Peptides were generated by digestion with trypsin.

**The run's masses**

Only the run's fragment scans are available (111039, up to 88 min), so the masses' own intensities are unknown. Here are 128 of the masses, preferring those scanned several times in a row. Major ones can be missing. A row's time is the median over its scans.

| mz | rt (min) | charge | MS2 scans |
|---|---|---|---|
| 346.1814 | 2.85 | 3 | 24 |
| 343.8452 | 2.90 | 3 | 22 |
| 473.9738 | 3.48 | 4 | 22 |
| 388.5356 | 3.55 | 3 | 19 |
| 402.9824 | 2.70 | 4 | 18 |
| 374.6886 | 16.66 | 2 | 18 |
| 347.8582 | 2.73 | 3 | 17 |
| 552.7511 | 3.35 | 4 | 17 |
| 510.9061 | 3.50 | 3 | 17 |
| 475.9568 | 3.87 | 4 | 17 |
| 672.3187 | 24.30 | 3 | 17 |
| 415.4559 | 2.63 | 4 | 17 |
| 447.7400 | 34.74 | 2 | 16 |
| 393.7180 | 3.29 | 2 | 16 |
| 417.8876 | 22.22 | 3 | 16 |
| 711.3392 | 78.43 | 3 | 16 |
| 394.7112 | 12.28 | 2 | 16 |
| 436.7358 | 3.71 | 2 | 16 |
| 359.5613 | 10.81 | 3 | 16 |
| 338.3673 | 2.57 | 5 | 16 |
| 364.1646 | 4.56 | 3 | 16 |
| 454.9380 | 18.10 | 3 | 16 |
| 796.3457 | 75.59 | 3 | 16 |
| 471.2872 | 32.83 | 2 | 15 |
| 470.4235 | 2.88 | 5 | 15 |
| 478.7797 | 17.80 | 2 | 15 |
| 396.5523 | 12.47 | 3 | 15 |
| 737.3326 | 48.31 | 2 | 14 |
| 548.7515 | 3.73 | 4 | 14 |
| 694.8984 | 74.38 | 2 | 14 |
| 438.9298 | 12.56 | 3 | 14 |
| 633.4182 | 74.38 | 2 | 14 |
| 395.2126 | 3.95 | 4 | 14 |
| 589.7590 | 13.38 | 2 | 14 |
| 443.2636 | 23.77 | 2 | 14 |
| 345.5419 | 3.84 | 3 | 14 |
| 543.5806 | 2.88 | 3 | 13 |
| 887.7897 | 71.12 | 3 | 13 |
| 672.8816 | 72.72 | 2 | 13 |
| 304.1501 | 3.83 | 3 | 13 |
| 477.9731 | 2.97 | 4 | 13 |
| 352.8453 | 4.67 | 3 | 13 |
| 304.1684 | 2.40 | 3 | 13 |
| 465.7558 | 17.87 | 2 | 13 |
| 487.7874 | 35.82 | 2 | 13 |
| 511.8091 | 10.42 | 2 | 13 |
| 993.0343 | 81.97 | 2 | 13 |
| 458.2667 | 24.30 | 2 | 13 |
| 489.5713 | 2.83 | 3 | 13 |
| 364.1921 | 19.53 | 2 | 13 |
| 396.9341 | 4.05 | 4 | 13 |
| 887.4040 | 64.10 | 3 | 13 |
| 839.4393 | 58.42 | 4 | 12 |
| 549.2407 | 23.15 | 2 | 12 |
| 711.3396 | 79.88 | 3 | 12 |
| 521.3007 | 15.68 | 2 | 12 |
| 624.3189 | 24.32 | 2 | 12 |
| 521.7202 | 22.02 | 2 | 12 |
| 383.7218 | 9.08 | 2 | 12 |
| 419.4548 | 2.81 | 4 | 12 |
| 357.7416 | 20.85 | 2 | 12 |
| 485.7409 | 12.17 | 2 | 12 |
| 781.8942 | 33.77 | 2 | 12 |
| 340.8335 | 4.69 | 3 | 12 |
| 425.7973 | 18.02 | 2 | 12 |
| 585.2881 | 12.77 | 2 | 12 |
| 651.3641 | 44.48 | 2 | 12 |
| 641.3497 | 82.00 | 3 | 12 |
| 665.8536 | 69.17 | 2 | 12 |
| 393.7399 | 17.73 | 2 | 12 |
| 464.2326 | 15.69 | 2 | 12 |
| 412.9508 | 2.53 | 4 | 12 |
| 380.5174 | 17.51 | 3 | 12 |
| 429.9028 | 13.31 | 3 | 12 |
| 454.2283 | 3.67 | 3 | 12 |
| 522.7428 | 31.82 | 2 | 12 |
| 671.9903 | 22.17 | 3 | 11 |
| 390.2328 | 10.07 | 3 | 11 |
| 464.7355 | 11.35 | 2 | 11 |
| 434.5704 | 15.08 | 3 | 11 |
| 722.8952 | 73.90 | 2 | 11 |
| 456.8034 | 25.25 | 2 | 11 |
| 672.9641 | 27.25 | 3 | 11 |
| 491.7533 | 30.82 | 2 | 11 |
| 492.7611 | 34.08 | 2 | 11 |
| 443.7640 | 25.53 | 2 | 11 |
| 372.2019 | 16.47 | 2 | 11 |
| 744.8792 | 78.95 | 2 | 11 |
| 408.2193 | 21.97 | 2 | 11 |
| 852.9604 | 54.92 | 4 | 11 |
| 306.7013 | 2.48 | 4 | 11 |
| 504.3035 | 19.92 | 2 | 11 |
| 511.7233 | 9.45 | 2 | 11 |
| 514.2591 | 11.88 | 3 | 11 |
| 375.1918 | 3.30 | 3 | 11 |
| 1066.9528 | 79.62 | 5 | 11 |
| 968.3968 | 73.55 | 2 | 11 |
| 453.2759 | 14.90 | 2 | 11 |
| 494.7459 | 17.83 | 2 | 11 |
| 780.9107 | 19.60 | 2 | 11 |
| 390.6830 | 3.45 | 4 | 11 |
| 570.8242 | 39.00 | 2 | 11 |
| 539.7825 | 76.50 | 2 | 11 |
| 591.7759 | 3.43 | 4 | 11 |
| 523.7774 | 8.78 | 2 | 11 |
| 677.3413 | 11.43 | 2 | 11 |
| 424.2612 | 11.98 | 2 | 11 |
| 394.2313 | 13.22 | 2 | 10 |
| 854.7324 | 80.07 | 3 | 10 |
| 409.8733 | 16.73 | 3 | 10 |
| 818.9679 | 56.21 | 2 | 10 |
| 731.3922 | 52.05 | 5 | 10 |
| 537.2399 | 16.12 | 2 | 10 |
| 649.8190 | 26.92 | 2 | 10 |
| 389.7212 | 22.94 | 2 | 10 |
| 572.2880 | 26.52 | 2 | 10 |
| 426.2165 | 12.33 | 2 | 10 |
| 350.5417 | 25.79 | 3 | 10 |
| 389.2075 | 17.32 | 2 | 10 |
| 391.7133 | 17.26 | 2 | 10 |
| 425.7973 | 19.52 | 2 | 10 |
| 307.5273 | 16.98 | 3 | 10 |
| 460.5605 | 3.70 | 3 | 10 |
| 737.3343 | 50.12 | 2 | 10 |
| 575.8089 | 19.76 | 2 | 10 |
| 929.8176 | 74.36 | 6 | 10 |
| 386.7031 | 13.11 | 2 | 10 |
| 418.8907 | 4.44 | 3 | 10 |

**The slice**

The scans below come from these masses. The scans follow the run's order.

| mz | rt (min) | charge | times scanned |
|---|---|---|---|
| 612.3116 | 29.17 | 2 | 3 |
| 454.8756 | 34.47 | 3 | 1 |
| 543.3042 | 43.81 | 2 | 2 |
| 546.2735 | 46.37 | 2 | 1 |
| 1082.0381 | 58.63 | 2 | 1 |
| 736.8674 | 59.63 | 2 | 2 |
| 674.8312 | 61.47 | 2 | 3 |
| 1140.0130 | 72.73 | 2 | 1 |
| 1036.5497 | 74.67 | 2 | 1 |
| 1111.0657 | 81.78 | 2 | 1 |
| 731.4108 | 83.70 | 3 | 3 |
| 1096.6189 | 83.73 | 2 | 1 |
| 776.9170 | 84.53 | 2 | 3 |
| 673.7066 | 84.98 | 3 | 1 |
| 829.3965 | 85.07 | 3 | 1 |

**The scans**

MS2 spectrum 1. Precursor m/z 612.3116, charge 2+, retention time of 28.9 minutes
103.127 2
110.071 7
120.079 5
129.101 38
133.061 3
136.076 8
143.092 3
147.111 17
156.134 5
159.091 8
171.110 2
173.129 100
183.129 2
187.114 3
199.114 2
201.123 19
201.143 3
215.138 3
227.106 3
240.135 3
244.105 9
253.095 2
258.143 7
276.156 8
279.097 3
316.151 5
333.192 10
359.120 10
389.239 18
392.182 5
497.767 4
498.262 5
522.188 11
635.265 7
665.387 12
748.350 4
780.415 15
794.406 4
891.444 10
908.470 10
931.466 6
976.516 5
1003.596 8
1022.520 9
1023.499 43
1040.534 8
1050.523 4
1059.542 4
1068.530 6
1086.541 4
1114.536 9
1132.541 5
Fragment assignments: y1-H2O (129.10), immonium Y (136.08), y1 (147.11), a2 (173.13), b2 (201.12), y2-H2O (258.14), y2 (276.16), DY internal (279.10), b3 (316.15), DQD internal (359.12), y3 (389.24), DYI internal (392.18), y5 (665.39), y6 (780.42), y7-NH3 (891.44), y7 (908.47), y8 (1023.50)
What it could be: {"SLDQDYILEK": "99%"}

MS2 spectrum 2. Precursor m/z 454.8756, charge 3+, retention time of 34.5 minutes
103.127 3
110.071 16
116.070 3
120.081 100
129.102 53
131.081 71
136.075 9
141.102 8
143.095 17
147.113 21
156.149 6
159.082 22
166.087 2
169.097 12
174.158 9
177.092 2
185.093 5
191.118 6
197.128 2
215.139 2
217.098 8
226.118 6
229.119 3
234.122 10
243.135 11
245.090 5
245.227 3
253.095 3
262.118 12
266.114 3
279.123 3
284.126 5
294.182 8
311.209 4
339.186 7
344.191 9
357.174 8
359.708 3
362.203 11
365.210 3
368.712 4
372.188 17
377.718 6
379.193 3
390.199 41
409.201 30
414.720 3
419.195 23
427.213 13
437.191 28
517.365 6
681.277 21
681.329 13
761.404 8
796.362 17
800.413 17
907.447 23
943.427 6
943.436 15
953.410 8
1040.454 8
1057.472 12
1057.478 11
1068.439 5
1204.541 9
Fragment assignments: immonium H (110.07), immonium F (120.08), y1-H2O (129.10), a2 (131.08), immonium Y (136.08), y1 (147.11), y2 (294.18), y5 (681.33), y6 (796.36), y7 (943.43), y8-NH3 (1040.45), y8 (1057.47), y9 (1204.54)
What it could be: {"SAFNFDHSYFK": "99%"}

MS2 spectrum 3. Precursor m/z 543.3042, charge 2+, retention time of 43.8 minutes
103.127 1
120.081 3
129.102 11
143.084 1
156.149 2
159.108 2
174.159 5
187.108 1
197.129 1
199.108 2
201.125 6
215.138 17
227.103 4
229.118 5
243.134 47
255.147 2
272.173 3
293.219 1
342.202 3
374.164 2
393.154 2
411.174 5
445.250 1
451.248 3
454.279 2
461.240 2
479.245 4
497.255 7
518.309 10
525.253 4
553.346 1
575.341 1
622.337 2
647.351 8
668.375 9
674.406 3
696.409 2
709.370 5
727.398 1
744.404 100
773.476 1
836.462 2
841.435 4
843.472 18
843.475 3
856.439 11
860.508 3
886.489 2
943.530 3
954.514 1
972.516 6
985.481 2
Fragment assignments: nothing assigned
What it could be: unidentified

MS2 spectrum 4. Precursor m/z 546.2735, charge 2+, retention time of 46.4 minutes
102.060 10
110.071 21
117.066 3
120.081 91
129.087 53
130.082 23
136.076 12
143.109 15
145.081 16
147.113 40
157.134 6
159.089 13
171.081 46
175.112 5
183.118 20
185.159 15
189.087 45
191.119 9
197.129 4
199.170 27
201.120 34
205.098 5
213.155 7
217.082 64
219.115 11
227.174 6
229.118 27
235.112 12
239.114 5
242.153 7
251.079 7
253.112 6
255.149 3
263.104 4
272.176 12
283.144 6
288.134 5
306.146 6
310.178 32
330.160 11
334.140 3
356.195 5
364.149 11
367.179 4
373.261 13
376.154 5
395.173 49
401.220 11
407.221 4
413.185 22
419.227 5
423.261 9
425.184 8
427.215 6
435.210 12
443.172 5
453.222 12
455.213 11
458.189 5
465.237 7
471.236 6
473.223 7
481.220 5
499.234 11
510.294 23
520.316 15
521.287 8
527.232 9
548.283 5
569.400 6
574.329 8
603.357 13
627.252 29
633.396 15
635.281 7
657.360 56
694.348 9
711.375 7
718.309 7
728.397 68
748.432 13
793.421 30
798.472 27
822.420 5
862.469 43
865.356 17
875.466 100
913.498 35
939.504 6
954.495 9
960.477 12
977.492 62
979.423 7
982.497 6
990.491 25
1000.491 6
Fragment assignments: immonium F (120.08), immonium Y (136.08), y1 (147.11), a2 (189.09), b2 (217.08), AFS-H2O internal (288.13), AFS internal (306.15), y2 (310.18), DFA internal (334.14), b3 (364.15), AFSL internal (419.23), y3 (423.26), y4 (510.29), y5 (657.36), y6-NH3 (711.38), y6 (728.40), y7 (875.47), y8 (990.49)
What it could be: {"TDFAFSLYK": "99%"}

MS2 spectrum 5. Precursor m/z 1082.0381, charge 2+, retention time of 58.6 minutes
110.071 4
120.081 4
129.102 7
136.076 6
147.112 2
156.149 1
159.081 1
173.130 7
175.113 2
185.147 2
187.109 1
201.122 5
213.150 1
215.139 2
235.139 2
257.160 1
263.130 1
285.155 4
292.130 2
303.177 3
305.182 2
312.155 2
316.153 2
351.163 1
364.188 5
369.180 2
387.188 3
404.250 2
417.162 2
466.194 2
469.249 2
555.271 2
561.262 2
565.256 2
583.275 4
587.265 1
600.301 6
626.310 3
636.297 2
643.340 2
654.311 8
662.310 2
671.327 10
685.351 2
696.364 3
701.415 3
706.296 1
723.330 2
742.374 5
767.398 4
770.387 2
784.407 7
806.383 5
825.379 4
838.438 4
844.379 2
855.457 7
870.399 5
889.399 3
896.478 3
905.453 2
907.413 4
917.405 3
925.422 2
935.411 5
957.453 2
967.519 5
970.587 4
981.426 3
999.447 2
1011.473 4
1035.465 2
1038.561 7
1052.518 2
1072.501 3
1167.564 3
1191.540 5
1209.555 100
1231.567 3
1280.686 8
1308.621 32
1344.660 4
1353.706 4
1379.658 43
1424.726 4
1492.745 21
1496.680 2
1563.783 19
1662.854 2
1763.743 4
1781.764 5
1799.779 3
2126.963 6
Fragment assignments: immonium Y (136.08), IT internal (215.14), a3 (257.16), b3 (285.16), y2 (303.18), TDV internal (316.15), b4-NH3 (369.18), TDVA internal (387.19), y4 (561.26), b6-NH3 (583.28), b6 (600.30), b7-NH3 (654.31), y5 (662.31), b8-NH3 (767.40), y6 (825.38), b9-NH3 (838.44), b9 (855.46), y9-H2O (1191.54), y9 (1209.56), y10 (1308.62), y11 (1379.66), y12 (1492.75), y13 (1563.78), y14 (1662.85)
What it could be: {"GNITDVAIAVPTWYTEEQR": "98%"}

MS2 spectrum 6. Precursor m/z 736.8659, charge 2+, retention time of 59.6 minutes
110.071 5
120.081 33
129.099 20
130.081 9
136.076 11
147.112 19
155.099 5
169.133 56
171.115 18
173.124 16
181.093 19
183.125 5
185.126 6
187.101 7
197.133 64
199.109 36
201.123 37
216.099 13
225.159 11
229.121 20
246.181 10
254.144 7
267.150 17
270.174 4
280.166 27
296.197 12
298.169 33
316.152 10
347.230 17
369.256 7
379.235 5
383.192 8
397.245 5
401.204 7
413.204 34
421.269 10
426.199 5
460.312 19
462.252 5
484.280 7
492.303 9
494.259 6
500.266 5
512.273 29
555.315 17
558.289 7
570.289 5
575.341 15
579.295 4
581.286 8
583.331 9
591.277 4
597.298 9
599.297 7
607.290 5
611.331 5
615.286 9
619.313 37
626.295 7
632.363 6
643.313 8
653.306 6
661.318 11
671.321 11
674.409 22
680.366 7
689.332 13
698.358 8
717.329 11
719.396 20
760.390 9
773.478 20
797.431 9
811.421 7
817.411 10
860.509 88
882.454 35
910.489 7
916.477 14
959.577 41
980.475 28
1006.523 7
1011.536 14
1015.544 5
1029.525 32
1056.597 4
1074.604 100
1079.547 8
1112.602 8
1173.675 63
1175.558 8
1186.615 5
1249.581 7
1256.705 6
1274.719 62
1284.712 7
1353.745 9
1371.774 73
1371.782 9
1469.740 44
Fragment assignments: immonium F (120.08), immonium Y (136.08), y1 (147.11), a2 (201.12), b2 (229.12), b3 (316.15), y3 (347.23), b4-H2O (426.20), y4 (462.25), y10-H2O++ (570.29), y10++ (579.30), b5 (591.28), y6 (632.36), y7 (719.40), y8 (882.45), y9 (1029.53)
What it could be: {"DLSQFYSAVDSIK": "99%"}

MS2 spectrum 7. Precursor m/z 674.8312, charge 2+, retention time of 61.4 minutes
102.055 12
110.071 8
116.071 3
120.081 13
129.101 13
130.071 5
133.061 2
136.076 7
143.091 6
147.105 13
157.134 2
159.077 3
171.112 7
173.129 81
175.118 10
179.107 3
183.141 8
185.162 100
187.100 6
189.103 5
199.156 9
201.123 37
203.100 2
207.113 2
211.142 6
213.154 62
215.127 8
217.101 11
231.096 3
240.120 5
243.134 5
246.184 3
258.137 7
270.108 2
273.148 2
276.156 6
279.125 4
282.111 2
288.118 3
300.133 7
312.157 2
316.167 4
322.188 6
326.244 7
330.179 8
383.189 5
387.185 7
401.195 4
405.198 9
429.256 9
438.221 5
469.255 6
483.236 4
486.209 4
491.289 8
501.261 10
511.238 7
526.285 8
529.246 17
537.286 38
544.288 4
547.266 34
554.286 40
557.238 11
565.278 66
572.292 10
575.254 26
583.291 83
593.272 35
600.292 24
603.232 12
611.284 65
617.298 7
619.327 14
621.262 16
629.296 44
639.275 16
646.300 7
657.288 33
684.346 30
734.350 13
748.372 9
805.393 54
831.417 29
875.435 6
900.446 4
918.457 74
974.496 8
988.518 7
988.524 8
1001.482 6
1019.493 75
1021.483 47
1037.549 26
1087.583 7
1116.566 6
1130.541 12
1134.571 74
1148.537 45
Fragment assignments: immonium E (102.06), immonium F (120.08), a2 (173.13), y1 (175.12), b2 (201.12), b3-H2O (312.16), y2 (322.19), y3 (469.26), y5 (684.35), y6 (831.42), y8-H2O (1001.48), y8 (1019.49), y9 (1148.54)
What it could be: {"SLETSFTNFFR": "99%"}

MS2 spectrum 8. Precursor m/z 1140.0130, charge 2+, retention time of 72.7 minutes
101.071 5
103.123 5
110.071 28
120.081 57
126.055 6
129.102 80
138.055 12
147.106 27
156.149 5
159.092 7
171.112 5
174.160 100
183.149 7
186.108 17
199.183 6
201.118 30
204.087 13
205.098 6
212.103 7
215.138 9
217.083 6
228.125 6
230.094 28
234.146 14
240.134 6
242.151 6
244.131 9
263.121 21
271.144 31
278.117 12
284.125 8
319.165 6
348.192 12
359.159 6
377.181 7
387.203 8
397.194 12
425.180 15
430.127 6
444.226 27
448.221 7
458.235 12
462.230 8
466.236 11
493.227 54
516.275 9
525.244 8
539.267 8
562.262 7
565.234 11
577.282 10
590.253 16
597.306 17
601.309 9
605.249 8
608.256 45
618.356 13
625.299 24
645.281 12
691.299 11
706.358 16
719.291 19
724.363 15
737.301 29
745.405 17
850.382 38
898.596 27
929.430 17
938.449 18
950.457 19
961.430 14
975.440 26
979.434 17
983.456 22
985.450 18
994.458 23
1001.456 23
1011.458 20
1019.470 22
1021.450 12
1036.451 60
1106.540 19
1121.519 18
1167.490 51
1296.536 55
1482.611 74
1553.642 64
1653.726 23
Fragment assignments: immonium F (120.08), y1-H2O (129.10), immonium W (159.09), VA internal (171.11), FG internal (205.10), y2 (234.15), GGY internal (278.12), b3 (348.19), GGYV internal (377.18), b4-H2O (387.20), FGGY internal (425.18), b5-H2O (444.23), b5 (462.23), y5 (493.23), y6-H2O (590.25), a6 (597.31), y6 (608.26), b6 (625.30), b7-H2O (706.36), y7-H2O (719.29), b7 (724.36), y7 (737.30), y8 (850.38), y9-H2O (961.43), y9 (979.43), y10 (1036.45), y11 (1167.49), y12 (1296.54), y13 (1482.61), y14 (1553.64)
What it could be: {"SLFGGYVAWEMGELEDGSDSK selected as M+2": "99%"}

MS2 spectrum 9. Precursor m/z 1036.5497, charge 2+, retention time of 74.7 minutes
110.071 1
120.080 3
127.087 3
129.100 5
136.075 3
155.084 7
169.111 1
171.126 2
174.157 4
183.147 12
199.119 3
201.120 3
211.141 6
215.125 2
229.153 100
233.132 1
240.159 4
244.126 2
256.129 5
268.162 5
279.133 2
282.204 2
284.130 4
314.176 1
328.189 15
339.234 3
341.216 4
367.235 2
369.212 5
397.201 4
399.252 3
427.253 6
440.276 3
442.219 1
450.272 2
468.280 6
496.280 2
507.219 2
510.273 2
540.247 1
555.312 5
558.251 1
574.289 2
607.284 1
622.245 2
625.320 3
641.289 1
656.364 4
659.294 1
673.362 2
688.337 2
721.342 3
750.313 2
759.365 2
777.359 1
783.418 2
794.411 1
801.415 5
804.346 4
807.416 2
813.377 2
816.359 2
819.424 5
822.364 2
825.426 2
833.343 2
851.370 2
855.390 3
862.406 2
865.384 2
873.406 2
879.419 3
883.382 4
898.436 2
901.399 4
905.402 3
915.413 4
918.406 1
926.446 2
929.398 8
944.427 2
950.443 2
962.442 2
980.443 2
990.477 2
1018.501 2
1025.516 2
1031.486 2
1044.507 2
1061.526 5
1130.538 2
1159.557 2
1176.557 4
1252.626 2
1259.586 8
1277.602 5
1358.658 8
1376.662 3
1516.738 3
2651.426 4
Fragment assignments: immonium Y (136.08), a2 (201.12), y2 (229.15), TGP internal (256.13), b3 (328.19), GPLV internal (367.24), TGPL internal (369.21), b4 (427.25), QTYN internal (507.22), b5 (555.31), b6 (656.36), b7-H2O (801.42), b7 (819.42), b9-NH3 (1044.51), b9 (1061.53), b10 (1176.56), b11-H2O (1259.59), b11 (1277.60), b12-H2O (1358.66), b12 (1376.66), b14-H2O (1516.74)
What it could be: {"LDVVQTYNQDTVTGPLVPL": "99%"}

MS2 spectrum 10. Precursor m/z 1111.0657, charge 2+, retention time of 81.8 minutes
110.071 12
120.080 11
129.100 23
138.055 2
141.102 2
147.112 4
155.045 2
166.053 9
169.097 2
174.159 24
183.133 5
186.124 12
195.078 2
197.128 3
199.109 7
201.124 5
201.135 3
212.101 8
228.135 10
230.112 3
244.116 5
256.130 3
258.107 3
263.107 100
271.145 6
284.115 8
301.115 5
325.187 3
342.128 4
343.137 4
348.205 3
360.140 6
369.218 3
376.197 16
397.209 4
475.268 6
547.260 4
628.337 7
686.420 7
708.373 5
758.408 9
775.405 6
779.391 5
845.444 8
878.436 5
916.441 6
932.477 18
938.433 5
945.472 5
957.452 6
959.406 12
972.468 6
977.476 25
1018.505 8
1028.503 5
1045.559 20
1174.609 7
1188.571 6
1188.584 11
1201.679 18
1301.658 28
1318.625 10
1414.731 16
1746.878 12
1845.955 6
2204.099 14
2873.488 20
Fragment assignments: immonium H (110.07), immonium F (120.08), y1 (166.05), b2-H2O (197.13), y2-CH4SO (199.11), LGG internal (228.14), y2 (263.11), PNL internal (325.19), y3 (376.20), y6 (547.26), b5 (628.34), b6 (775.41), b8 (977.48), b10 (1188.57), b11 (1301.66), b12 (1414.73), b17 (1845.96)
What it could be: {"TIIHYFSDPNLIFLGGGLPM[Oxidation]": "85%", "TIIHYFSDPNLIFLGGGLP[Oxidation]M": "10%"}

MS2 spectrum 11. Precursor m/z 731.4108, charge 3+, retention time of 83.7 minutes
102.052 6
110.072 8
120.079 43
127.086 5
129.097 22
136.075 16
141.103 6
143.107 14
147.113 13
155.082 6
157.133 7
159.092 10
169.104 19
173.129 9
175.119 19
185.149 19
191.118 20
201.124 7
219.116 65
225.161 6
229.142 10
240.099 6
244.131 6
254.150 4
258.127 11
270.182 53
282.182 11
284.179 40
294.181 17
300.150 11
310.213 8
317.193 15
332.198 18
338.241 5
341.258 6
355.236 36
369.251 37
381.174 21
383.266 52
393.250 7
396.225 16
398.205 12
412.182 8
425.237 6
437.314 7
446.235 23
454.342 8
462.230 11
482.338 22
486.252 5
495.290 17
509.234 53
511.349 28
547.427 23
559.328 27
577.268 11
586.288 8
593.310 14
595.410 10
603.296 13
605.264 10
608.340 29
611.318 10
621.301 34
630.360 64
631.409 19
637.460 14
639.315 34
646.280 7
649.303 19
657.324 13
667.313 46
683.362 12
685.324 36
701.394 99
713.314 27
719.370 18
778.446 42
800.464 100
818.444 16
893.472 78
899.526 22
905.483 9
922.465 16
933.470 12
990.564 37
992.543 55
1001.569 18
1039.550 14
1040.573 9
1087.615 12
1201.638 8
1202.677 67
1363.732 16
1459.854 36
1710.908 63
Fragment assignments: immonium F (120.08), y1 (147.11), VPG internal (254.15), GLV internal (270.18), y2 (294.18), PLV internal (310.21), GLVV internal (369.25), b4 (383.27), y3 (393.25), GPEQ internal (412.18), PLVD internal (425.24), a5 (454.34), b5 (482.34), PGPEQ internal (509.23), y5 (608.34), y7 (778.45), y8 (893.47), b10 (990.56), y9 (992.54), b11 (1087.62), y11 (1202.68), y16 (1710.91)
What it could be: {"IGLVVPGPEQPLVDGISQVFK": "90%"}

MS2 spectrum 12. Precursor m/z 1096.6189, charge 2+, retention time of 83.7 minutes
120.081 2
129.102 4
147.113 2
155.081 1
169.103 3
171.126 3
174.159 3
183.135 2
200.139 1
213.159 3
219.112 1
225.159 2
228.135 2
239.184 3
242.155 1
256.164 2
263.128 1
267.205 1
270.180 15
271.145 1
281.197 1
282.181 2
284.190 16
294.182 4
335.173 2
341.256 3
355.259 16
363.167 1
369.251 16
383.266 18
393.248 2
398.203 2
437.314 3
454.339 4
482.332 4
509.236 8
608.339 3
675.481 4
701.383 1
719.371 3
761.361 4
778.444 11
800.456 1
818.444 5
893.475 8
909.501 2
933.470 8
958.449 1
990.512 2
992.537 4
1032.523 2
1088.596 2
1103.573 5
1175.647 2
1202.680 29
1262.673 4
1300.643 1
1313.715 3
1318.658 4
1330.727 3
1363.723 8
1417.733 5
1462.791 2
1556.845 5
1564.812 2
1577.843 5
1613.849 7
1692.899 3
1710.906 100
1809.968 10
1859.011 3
Same neutral mass as scan 11, in a different charge state and at about the same time. Recurring here: scan 11's y2, y3, y5, y7, y8, y9, y11 and y16.
Fragment assignments: immonium F (120.08), y1-H2O (129.10), y1 (147.11), PG internal (155.08), QV-CO internal (200.14), LV internal (213.16), QV internal (228.14), GLV internal (270.18), y2 (294.18), GLVV internal (369.25), b4 (383.27), y3 (393.25), a5 (454.34), b5 (482.33), PGPEQ internal (509.24), y5 (608.34), y7 (778.44), y8 (893.48), y9 (992.54), y10-NH3 (1088.60), y11 (1202.68), y12-NH3 (1313.72), y12 (1330.73), y14 (1556.85), y15 (1613.85), y16-H2O (1692.90), y16 (1710.91), y17 (1809.97)
What it could be: {"IGLVVPGPEQPLVDGISQVFK": "99%"}

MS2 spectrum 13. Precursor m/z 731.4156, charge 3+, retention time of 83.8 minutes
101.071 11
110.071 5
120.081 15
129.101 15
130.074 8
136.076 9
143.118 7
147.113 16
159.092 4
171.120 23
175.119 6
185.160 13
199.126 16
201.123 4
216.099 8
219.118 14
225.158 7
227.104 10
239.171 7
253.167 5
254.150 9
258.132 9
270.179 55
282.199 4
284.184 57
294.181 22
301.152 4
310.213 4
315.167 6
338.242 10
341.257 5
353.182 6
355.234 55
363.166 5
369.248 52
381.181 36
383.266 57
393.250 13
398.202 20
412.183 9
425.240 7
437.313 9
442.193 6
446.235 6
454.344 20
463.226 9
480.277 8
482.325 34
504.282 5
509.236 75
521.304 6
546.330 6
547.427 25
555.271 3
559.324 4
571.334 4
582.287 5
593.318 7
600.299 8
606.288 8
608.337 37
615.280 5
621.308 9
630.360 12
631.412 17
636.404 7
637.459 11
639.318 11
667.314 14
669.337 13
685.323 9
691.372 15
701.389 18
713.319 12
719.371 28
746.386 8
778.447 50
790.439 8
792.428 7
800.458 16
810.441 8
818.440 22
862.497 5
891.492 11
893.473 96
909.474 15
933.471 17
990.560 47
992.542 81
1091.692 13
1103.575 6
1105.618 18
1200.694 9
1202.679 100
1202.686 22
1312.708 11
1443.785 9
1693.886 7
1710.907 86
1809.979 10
The same neutral mass as scan 12, at another charge and at about the same time. Shared peaks include that scan's y3, y5, y7, y8, y9, y11, y16 and y17.
Fragment assignments: immonium Q (101.07), immonium F (120.08), y1-H2O (129.10), a2 (143.12), y1 (147.11), IS internal (201.12), SQ internal (216.10), PE internal (227.10), VPG internal (254.15), GLV internal (270.18), y2 (294.18), PLV internal (310.21), SQV internal (315.17), GLVV internal (369.25), b4 (383.27), y3 (393.25), GPEQ internal (412.18), PLVD internal (425.24), y4-NH3 (504.28), PGPEQ internal (509.24), y4 (521.30), PGPEQP internal (606.29), y5 (608.34), b7 (636.40), y7 (778.45), b9 (862.50), y8 (893.47), b10 (990.56), y9 (992.54), y10 (1105.62), b12 (1200.69), y11 (1202.68), y16-NH3 (1693.89), y16 (1710.91), y17 (1809.98)
What it could be: {"IGLVVPGPEQPLVDGISQVFK": "98%"}

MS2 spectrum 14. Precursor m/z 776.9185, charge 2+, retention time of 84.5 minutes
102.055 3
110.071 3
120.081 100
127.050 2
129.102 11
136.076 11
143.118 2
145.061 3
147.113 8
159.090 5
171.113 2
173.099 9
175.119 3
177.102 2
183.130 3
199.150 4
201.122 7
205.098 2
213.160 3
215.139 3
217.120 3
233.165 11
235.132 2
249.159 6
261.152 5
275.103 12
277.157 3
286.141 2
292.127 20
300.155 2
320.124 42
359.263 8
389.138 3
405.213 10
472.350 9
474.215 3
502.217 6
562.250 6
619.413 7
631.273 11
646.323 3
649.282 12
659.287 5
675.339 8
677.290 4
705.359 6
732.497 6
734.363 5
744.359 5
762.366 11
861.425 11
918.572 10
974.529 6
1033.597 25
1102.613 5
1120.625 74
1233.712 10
Fragment assignments: immonium E (102.06), immonium F (120.08), y1-H2O (129.10), a2 (145.06), y1 (147.11), GF-CO internal (177.10), IS internal (201.12), GF internal (205.10), IV internal (213.16), a3 (292.13), GEL internal (300.16), b3 (320.12), y3 (359.26), GFIS internal (405.21), y4 (472.35), y5 (619.41), y6 (732.50), y8 (918.57), y9 (1033.60), y10-H2O (1102.61), y10 (1120.63), y11 (1233.71)
What it could be: {"DGFISN[Deamidated]GELFIVLK": "99%"}

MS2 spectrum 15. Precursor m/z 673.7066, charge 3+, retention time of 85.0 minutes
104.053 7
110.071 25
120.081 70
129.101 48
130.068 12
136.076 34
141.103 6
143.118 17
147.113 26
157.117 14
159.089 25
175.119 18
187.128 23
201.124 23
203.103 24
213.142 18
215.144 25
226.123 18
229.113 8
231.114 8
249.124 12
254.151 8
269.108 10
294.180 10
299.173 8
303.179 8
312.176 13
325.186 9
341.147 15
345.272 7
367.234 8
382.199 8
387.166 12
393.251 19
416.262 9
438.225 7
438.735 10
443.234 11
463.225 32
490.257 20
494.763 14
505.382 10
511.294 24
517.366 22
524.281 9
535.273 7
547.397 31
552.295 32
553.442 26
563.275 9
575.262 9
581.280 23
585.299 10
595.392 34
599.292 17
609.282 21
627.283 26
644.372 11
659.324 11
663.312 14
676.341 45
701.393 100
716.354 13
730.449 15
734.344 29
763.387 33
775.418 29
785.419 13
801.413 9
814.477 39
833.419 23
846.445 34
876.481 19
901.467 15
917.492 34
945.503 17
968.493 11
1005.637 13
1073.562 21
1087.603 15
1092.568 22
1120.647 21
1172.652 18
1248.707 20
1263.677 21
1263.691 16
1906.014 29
Fragment assignments: immonium M (104.05), immonium H (110.07), y1 (175.12), b2 (269.11), y3 (303.18), PNL internal (325.19), b7++ (382.20), y4 (416.26), b8++ (438.74), b5 (552.30), y6 (644.37), y7 (701.39), b7 (763.39), y8 (814.48), b8 (876.48), b9-H2O (945.50), b10 (1092.57)
What it could be: {"MHLVAPNLSELIGEVIGAR": "99%"}

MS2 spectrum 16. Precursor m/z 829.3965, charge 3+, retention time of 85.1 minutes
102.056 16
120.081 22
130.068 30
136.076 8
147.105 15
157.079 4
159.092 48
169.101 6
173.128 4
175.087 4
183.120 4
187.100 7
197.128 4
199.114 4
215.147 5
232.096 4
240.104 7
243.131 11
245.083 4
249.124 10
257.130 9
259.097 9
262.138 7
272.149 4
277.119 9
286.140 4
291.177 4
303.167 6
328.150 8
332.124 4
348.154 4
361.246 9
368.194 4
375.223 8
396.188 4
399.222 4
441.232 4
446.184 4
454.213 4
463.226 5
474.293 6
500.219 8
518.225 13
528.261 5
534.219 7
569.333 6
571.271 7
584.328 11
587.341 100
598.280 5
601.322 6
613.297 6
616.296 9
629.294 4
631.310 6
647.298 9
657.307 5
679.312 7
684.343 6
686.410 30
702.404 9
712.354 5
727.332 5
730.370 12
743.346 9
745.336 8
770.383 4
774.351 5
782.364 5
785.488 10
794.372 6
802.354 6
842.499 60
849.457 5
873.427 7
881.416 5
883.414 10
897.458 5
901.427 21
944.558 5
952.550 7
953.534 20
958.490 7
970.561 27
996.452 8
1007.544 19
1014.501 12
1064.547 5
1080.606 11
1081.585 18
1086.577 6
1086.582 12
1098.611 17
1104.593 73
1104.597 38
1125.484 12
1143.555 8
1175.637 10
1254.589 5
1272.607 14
Fragment assignments: immonium E (102.06), immonium F (120.08), immonium W (159.09), a2 (249.12), y2 (262.14), b2 (277.12), b3 (348.15), y3 (375.22), y4 (474.29), PGTFD internal (518.23), b5 (534.22), b6-H2O (629.29), PGTFDI internal (631.31), b6 (647.30), y6 (702.40), b7 (794.37), y7 (849.46), b8 (881.42), y9 (1007.54), y10-H2O (1086.58), y10 (1104.59), b10 (1125.48), y11 (1175.64)
What it could be: {"FEAADIFSDEWAPGTFDIVLDK": "99%"}
Probably mixed in: SSGVNGIEGVIEEIQQGVVPETIK (3+), giving y3 (361.25), y5 (587.34), y6 (686.41), y8 (842.50), y9 (970.56), y10 (1098.61)

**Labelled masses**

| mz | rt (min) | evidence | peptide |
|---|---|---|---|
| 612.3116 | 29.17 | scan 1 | SLDQDYILEK |
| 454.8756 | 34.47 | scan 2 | SAFNFDHSYFK |
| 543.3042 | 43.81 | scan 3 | unlabelled |
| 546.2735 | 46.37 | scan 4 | TDFAFSLYK |
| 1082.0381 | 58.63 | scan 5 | GNITDVAIAVPTWYTEEQR |
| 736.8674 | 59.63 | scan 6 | DLSQFYSAVDSIK |
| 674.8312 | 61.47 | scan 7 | SLETSFTNFFR |
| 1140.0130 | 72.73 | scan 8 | SLFGGYVAWEMGELEDGSDSK selected as M+2 |
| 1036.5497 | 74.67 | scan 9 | LDVVQTYNQDTVTGPLVPL |
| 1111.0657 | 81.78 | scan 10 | TIIHYFSDPNLIFLGGGLPM[Oxidation] (site uncertain) |
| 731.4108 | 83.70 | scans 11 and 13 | IGLVVPGPEQPLVDGISQVFK |
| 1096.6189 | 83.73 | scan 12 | IGLVVPGPEQPLVDGISQVFK |
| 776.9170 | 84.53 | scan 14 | DGFISN[Deamidated]GELFIVLK |
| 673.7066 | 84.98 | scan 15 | MHLVAPNLSELIGEVIGAR |
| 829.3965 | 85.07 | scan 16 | FEAADIFSDEWAPGTFDIVLDK |